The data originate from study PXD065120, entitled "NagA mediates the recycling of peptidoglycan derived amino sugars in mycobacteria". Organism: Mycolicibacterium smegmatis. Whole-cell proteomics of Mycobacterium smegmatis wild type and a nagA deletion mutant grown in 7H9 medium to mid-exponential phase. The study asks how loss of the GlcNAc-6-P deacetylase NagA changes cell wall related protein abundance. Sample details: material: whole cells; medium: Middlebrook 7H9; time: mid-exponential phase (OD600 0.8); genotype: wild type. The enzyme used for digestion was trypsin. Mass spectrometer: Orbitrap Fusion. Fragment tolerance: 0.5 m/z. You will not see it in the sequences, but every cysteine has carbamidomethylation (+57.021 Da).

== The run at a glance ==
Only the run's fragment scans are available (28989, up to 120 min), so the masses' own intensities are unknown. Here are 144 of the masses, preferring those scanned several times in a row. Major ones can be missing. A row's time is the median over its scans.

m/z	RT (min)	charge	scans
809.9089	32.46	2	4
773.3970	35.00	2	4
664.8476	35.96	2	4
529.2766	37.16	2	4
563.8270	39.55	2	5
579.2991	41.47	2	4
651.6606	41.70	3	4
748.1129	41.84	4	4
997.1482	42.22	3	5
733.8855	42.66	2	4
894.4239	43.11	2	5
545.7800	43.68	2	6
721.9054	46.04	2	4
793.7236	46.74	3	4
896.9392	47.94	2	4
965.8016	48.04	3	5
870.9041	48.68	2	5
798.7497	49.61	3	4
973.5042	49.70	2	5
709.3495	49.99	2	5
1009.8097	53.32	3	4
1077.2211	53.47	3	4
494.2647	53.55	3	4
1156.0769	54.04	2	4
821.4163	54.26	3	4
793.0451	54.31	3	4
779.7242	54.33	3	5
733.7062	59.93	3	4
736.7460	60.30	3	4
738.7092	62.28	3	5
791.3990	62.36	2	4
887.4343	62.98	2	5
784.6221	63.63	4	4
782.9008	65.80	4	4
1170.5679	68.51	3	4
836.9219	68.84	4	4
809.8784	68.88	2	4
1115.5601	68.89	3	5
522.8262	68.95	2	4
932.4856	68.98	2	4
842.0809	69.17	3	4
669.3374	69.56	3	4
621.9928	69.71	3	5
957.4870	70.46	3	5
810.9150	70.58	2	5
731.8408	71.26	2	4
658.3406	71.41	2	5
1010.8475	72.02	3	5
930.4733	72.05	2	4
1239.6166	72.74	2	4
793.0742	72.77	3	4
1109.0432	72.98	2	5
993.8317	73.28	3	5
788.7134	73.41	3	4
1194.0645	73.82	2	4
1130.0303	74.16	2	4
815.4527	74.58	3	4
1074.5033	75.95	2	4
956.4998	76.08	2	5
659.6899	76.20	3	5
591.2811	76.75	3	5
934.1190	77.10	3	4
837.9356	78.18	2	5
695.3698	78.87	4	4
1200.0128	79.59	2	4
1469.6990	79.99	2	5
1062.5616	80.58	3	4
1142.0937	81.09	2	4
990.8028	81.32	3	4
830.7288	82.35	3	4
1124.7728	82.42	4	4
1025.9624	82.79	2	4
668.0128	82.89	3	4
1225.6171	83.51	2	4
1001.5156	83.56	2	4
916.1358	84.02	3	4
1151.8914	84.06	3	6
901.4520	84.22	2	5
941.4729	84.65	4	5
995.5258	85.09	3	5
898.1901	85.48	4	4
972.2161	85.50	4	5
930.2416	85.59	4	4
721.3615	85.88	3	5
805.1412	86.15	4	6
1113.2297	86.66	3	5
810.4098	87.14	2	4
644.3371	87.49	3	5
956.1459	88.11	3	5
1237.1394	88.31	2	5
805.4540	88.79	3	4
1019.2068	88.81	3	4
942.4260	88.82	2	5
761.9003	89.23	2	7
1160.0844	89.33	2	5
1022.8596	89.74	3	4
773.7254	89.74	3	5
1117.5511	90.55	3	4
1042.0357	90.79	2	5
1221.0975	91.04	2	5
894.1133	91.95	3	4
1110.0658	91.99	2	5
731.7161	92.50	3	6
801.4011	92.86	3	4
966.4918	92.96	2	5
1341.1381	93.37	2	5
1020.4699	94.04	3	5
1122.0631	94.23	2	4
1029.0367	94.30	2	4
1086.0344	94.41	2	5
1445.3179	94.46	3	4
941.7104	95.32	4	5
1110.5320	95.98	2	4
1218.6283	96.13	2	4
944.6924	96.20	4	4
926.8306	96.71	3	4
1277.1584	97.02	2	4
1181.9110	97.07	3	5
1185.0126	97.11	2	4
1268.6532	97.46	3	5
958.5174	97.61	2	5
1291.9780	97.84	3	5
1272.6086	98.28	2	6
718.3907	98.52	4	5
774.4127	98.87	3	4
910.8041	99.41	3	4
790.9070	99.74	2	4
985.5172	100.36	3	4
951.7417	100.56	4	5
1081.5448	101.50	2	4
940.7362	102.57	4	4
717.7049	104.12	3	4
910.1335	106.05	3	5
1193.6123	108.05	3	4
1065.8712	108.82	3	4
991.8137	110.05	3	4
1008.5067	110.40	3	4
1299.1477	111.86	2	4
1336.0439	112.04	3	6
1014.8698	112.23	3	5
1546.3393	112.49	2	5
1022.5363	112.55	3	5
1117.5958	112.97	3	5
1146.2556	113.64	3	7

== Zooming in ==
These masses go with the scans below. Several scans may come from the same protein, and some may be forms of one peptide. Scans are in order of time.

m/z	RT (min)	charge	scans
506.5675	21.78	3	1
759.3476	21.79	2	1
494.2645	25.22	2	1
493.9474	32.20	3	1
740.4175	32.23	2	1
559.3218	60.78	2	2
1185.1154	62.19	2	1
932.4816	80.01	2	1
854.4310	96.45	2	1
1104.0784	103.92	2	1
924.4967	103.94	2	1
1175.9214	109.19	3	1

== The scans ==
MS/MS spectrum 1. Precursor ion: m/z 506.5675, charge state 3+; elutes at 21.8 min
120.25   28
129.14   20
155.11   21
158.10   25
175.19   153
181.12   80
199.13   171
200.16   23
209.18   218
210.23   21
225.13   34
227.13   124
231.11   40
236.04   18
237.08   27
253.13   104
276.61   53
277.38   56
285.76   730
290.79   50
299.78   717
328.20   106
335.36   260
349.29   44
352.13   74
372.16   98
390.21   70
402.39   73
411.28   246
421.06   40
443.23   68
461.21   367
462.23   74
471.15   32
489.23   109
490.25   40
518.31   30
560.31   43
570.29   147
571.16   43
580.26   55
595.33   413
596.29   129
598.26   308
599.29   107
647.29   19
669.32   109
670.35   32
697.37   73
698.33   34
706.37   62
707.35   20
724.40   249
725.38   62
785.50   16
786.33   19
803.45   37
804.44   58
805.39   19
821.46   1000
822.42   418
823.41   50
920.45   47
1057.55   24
Assignments: 175.19: y1 +R; 595.33: y5; 724.40: y6 +E; 821.46: y7 +P; 411.28: y7++; 920.45: y8 +V; 1057.55: y9 +H; 209.18: b2 +HA; 461.21: b4 +HD; 598.26: b5 +H; 299.78: b5++; 697.37: b6 +V; 349.29: b6++; 706.37: y6-H2O; 803.45: y7-H2O; 804.44: y7-NH3; 328.20: b3-H2O; 443.23: b4-H2O; 580.26: b5-H2O; 181.12: a2; 570.29: a5; 120.25: F immonium; 596.29: y5 isotope; 599.29: b5 isotope; 698.33: b6 isotope; 707.35: y6-H2O isotope; 725.38: y6 isotope; 805.39: y7-NH3 isotope; 822.42: y7 isotope
Peptide call: HAHDHVPESGFER (confidence 99%)
Source protein: Iron-sulfur-binding reductase (MSMEI_0673, I7FE09)

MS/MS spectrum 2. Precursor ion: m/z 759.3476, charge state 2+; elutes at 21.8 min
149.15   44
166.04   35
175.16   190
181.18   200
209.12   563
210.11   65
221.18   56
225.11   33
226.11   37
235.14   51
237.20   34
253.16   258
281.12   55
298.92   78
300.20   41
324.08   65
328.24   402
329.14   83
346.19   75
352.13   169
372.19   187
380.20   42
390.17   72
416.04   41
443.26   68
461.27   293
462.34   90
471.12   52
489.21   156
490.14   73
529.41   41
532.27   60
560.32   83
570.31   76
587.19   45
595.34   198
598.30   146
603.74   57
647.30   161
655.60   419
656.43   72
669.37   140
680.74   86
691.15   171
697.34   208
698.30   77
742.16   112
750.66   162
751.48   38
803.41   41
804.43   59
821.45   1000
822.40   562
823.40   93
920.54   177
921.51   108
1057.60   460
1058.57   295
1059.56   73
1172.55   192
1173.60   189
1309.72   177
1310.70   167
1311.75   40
The same neutral mass as scan 1, in a different charge state and at about the same time. Recurring here: scan 1's b4, b5, b6, y1, y5, y7, y8 and y9.
Assignments: 175.16: y1 +R; 595.34: y5; 821.45: y7 +PE; 920.54: y8 +V; 1057.60: y9 +H; 529.41: y9++; 1172.55: y10 +D; 1309.72: y11 +H; 655.60: y11++; 691.15: y12++ +A; 209.12: b2 +HA; 346.19: b3 +H; 461.27: b4 +D; 598.30: b5 +H; 697.34: b6 +V; 803.41: y7-H2O; 804.43: y7-NH3; 328.24: b3-H2O; 443.26: b4-H2O; 181.18: a2; 570.31: a5; 669.37: a6; 750.66: parent-H2O++; 462.34: b4 isotope; 698.30: b6 isotope; 822.40: y7 isotope; 921.51: y8 isotope; 1058.57: y9 isotope; 1310.70: y11 isotope
Peptide call: HAHDHVPESGFER (confidence 99%)
Source protein: Iron-sulfur-binding reductase (MSMEI_0673, I7FE09)

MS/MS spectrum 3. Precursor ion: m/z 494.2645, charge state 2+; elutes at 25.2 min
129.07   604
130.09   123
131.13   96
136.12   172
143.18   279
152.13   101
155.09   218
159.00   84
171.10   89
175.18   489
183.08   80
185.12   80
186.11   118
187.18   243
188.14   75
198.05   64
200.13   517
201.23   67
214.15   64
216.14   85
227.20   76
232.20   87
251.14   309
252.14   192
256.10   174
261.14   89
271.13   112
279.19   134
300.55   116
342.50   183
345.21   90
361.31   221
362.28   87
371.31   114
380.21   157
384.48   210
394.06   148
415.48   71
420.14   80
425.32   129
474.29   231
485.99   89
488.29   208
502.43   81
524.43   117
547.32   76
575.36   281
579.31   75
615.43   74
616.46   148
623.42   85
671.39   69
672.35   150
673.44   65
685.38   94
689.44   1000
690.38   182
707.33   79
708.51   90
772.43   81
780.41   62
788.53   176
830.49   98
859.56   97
Assignments: 175.18: y1 +R; 361.31: y3 +GE; 474.29: y4 +L; 575.36: y5 +T; 689.44: y6 +N; 345.21: y6++; 788.53: y7 +V; 859.56: y8 +A; 129.07: b2 +GA; 200.13: b3 +A; 671.39: y6-H2O; 672.35: y6-NH3; 183.08: b3-NH3; 673.44: y6-NH3 isotope; 690.38: y6 isotope
Peptide call: GAAVNTLGER (confidence 99%)
Source protein: Iron-sulfur-binding reductase (MSMEI_0673, I7FE09)

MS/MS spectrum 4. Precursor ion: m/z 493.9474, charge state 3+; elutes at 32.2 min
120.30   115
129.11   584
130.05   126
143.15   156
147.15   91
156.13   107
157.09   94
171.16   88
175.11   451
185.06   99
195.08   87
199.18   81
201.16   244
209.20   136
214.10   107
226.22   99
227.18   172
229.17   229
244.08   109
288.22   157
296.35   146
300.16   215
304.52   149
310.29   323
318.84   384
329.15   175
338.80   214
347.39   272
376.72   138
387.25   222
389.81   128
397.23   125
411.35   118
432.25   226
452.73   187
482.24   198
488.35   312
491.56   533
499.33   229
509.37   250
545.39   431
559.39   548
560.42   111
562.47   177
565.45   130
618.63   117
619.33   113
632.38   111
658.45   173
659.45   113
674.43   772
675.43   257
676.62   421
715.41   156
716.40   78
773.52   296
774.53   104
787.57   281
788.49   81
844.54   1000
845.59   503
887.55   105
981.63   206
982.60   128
Assignments: 175.11: y1 +R; 288.22: y2 +I; 387.25: y3 +V; 488.35: y4 +T; 559.39: y5 +A; 674.43: y6 +D; 787.57: y7 +I; 844.54: y8 +G; 981.63: y9 +H; 491.56: y9++; 562.47: y11++ +AA; 676.62: y13++ +DL; 244.08: b2 +KD; 499.33: b5 +LAA; 318.84: b6++ +H; 347.39: b7++ +G; 227.18: b2-NH3; 619.33: b6-NH3 or y12++; 560.42: y5 isotope; 845.59: y8 isotope; 982.60: y9 isotope
Peptide call: KDLAAHGIDATVIR (confidence 99%)
Source protein: ATP phosphoribosyltransferase (hisG, A0QZX1)

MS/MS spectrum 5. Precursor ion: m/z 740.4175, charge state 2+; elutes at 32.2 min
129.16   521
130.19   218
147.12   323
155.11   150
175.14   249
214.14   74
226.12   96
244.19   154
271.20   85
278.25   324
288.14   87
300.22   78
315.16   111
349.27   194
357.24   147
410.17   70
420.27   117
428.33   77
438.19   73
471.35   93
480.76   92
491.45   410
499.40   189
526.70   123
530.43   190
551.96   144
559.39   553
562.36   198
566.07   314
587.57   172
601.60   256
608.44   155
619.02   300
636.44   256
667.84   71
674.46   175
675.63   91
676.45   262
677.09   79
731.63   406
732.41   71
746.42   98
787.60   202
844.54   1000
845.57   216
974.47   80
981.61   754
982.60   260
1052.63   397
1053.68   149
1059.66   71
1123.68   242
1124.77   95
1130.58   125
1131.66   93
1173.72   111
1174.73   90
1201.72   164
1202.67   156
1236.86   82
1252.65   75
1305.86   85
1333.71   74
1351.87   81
The same neutral mass as scan 4, in a different charge state and at about the same time. Shared peaks include scan 4's y2, y5, y6, y7, y8, y9, y9++ and y11++.
Assignments: 175.14: y1 +R; 288.14: y2 +I; 559.39: y5 +ATV; 674.46: y6 +D; 787.60: y7 +I; 844.54: y8 +G; 981.61: y9 +H; 491.45: y9++; 1052.63: y10 +A; 1123.68: y11 +A; 562.36: y11++; 1236.86: y12 +L; 619.02: y12++; 1351.87: y13 +D; 244.19: b2 +KD; 357.24: b3 +L; 428.33: b4 +A; 499.40: b5 +A; 636.44: b6 +H; 1305.86: b13; 271.20: y2-NH3; 1333.71: y13-H2O; 226.12: b2-H2O; 410.17: b4-H2O; 974.47: b10-H2O; 608.44: a6; 471.35: a5 or y4-NH3; 676.45: b7-NH3 or y13++; 731.63: parent-H2O++; 675.63: y6 isotope; 845.57: y8 isotope; 982.60: y9 isotope; 1053.68: y10 isotope; 1124.77: y11 isotope
Peptide call: KDLAAHGIDATVIR (confidence 99%)
Source protein: ATP phosphoribosyltransferase (hisG, A0QZX1)

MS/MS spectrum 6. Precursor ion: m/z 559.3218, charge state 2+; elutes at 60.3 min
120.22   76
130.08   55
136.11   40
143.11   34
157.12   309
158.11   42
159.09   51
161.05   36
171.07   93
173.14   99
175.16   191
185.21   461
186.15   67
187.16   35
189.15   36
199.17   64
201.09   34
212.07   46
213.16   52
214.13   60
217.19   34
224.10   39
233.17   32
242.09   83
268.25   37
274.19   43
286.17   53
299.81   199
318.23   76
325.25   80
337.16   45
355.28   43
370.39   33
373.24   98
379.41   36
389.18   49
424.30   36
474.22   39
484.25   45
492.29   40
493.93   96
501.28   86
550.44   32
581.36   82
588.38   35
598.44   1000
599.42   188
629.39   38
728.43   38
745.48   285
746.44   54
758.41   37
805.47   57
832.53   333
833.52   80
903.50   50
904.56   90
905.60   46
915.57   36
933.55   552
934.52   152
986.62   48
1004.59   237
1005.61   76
Assignments: 175.16: y1 +R; 274.19: y2 +V; 501.28: y4 +NL; 598.44: y5 +P; 299.81: y5++; 745.48: y6 +F; 832.53: y7 +S; 933.55: y8 +T; 1004.59: y9 +A; 185.21: b2 +IA; 286.17: b3 +T; 373.24: b4 +S; 484.25: y4-NH3; 581.36: y5-NH3; 728.43: y6-NH3; 986.62: y9-H2O; 493.93: y9-H2O++; 268.25: b3-H2O; 355.28: b4-H2O; 157.12: a2; 492.29: a5; 550.44: parent-H2O++; 120.22: F immonium; 599.42: y5 isotope; 746.44: y6 isotope; 833.52: y7 isotope; 934.52: y8 isotope; 1005.61: y9 isotope
Peptide call: IATSFPNLVR (confidence 99%)
Source protein: ATP phosphoribosyltransferase (hisG, A0QZX1)

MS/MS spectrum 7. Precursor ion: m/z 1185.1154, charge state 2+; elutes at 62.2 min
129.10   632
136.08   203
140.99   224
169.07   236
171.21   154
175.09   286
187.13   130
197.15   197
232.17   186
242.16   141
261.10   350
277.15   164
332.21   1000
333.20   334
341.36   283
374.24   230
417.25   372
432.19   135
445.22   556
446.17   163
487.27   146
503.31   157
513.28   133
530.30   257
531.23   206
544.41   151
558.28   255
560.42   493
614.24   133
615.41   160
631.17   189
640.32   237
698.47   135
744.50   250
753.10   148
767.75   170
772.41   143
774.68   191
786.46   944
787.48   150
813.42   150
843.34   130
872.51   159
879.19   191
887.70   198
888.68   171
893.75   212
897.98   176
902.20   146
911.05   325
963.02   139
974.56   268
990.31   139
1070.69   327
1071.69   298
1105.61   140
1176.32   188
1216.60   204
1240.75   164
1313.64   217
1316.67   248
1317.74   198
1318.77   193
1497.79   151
Assignments: 503.31: y5; 560.42: y6 +G; 786.46: y8 +PE; 887.70: y9 +T; 974.56: y10 +S; 1216.60: y12 +LE; 1313.64: y13 +P; 1497.79: y15 +PS; 813.42: y16++ +K; 169.07: b2 +AP; 332.21: b3 +Y; 445.22: b4 +I; 558.28: b5 +L; 615.41: b6 +G; 744.50: b7 +E; 872.51: b8 +K; 129.10: y1-H2O; 140.99: a2; 417.25: a4; 530.30: a5; 1176.32: parent-H2O++; 136.08: Y immonium; 787.48: y8 isotope
Peptide call: APYILGEKPSPLESTPEGGLGEK (confidence 99%)
Source protein: Iron-sulfur-binding reductase (MSMEI_0673, I7FE09)

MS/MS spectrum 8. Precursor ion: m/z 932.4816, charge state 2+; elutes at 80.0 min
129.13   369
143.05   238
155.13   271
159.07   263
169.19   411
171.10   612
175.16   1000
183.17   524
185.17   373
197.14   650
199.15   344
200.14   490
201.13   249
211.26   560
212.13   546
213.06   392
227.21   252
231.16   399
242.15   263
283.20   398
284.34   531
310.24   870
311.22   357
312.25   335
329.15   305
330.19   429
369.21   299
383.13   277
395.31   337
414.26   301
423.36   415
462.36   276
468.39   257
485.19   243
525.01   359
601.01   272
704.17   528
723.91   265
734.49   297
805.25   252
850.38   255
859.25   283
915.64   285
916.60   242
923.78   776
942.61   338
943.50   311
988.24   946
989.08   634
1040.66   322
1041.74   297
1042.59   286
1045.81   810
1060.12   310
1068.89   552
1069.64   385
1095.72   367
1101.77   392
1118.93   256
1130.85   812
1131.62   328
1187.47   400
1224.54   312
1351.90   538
Assignments: 175.16: y1 +R; 525.01: y9++; 704.17: y13++; 129.13: b2 +GA; 242.15: b3 +L; 329.15: b4 +S; 734.49: y6-NH3; 805.25: y7-NH3; 923.78: parent-H2O++
Peptide call: GALSESAAEILAEAGYRR (confidence 90%)
Source protein: ATP phosphoribosyltransferase (hisG, A0QZX1)

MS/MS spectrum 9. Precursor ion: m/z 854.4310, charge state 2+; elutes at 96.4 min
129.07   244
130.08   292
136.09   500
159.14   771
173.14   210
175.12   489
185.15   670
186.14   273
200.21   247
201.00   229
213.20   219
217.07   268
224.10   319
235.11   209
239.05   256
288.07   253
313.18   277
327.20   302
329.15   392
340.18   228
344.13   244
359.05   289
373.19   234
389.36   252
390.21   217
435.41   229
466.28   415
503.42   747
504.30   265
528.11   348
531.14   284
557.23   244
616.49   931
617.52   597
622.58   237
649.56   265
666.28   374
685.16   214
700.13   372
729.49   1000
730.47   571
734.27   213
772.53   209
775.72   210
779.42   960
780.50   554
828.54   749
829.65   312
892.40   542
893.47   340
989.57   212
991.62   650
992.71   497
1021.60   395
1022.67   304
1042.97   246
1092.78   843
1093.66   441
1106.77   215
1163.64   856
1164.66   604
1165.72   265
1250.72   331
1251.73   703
Relative to scan 8, this peptide measures about 156.10 Da lighter. Shared peaks include that scan's b2, b4 and y1.
Assignments: 175.12: y1 +R; 466.28: y4 +AGY; 666.28: y6 +AE; 779.42: y7 +L; 892.40: y8 +I; 1021.60: y9 +E; 1092.78: y10 +A; 1163.64: y11 +A; 1250.72: y12 +S; 734.27: y14++ +SE; 129.07: b2 +GA; 329.15: b4 +LS; 616.49: b7 +ESA; 224.10: b3-H2O; 136.09: Y immonium; 780.50: y7 isotope; 893.47: y8 isotope; 1022.67: y9 isotope; 1093.66: y10 isotope; 1164.66: y11 isotope
Peptide call: GALSESAAEILAEAGYR (confidence 99%)
Source protein: ATP phosphoribosyltransferase (hisG, A0QZX1)

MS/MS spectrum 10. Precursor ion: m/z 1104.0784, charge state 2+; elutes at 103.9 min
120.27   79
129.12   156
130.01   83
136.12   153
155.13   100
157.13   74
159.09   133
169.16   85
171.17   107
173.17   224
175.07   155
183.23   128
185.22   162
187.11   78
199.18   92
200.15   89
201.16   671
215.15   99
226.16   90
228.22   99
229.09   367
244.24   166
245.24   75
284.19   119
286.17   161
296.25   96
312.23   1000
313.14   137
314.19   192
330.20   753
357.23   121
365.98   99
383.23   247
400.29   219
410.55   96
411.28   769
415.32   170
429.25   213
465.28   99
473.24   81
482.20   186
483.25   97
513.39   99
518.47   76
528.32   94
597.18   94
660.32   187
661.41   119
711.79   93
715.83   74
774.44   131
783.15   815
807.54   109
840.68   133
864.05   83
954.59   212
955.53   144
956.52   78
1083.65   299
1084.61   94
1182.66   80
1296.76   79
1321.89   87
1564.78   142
Assignments: 244.24: y2 +PK; 400.29: y3 +R; 513.39: y4 +L; 660.32: y5 +F; 807.54: y6 +F; 954.59: y7 +F; 1083.65: y8 +E; 1182.66: y9 +V; 1296.76: y10 +N; 1564.78: y13 +PGN; 783.15: y13++; 840.68: y14++ +D; 229.09: b2 +DL; 330.20: b3 +T; 429.25: b4 +V; 528.32: b5 +V; 129.12: y1-H2O; 226.16: y2-H2O; 383.23: y3-NH3; 312.23: b3-H2O; 411.28: b4-H2O; 201.16: a2; 120.27: F immonium; 955.53: y7 isotope; 1084.61: y8 isotope
Peptide call: DLTVVDPGNNVEFFFLRPK (confidence 99%)
Source protein: ATP phosphoribosyltransferase (hisG, A0QZX1)

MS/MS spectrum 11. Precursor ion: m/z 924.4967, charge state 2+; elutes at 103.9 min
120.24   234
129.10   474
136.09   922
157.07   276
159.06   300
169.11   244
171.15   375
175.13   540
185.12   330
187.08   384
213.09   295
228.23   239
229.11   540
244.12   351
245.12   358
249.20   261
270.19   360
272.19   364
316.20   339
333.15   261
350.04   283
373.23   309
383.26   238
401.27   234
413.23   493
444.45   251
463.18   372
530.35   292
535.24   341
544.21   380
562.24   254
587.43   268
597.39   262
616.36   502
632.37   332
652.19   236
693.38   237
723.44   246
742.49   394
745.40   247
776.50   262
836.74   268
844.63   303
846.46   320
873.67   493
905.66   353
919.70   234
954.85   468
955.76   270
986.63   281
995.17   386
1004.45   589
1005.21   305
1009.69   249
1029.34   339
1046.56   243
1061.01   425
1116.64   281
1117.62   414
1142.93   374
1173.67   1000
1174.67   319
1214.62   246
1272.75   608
Assignments: 175.13: y1 +R; 333.15: y3 +TG; 616.36: y6 +LGI; 844.63: y8 +LD; 1116.64: y11 +SGQ; 1173.67: y12 +G; 587.43: y12++; 1272.75: y13 +V; 229.11: b2 +DI; 413.23: b4 +AI; 1004.45: b10; 1117.62: b11 +L; 157.07: y1-H2O; 1214.62: b12-H2O; 272.19: a3; 136.09: Y immonium; 1174.67: y12 isotope
Peptide call: DIAIYVGSGQLDLGITGR (confidence 99%)
Source protein: ATP phosphoribosyltransferase (hisG, A0QZX1)

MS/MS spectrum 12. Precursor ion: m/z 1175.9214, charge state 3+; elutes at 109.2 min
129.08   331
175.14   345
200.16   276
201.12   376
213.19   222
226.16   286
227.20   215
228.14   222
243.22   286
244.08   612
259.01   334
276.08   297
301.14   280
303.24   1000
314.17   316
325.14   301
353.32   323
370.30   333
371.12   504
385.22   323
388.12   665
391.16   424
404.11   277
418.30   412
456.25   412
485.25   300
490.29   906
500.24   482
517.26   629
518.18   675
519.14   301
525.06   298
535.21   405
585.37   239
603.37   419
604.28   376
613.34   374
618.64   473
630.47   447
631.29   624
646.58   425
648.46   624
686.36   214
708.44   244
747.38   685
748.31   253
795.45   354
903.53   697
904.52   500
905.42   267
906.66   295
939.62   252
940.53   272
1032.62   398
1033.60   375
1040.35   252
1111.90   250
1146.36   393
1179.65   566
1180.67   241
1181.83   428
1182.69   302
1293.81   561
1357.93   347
Assignments: 303.24: y2 +RK; 418.30: y3 +D; 517.26: y4 +V; 747.38: y6 +ET; 903.53: y8 +GV; 1032.62: y9 +E; 1179.65: y10 +F; 1146.36: y20++; 1181.83: y21++ +A; 259.01: b3 +SGN; 388.12: b4 +E; 535.21: b5 +F; 648.46: b6 +L; 795.45: b7 +F; 939.62: b17++; 129.08: y1-H2O; 748.31: y6 isotope; 904.52: y8 isotope; 1180.67: y10 isotope
Peptide call: SGNEFLFQQLAAQNVETINELFEGVETVDRK (confidence 99%)
Source protein: Iron-sulfur-binding reductase (MSMEI_0673, I7FE09)

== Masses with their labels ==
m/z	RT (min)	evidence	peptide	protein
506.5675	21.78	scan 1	HAHDHVPESGFER	Iron-sulfur-binding reductase (I7FE09)
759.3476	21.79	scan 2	HAHDHVPESGFER	Iron-sulfur-binding reductase (I7FE09)
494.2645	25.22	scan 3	GAAVNTLGER	Iron-sulfur-binding reductase (I7FE09)
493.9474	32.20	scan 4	KDLAAHGIDATVIR	hisG
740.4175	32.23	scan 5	KDLAAHGIDATVIR	hisG
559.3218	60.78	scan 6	IATSFPNLVR	hisG
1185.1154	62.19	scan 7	APYILGEKPSPLESTPEGGLGEK	Iron-sulfur-binding reductase (I7FE09)
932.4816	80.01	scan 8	GALSESAAEILAEAGYRR	hisG
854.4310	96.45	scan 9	GALSESAAEILAEAGYR	hisG
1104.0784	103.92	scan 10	DLTVVDPGNNVEFFFLRPK	hisG
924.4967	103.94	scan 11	DIAIYVGSGQLDLGITGR	hisG
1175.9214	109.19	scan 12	SGNEFLFQQLAAQNVETINELFEGVETVDRK	Iron-sulfur-binding reductase (I7FE09)

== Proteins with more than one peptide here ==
- Scans 1, 2, 3, 7 and 12: 4 peptides of Iron-sulfur-binding reductase (MSMEI_0673, I7FE09). These scans cover residues 178-187, 337-359, 369-381 and 546-576 of its 1042 residues.
- Scans 4, 5, 6, 8, 9, 10 and 11: 6 peptides of ATP phosphoribosyltransferase (hisG, A0QZX1). These scans cover residues 14-31, 37-73 and 116-139 of its 288 residues.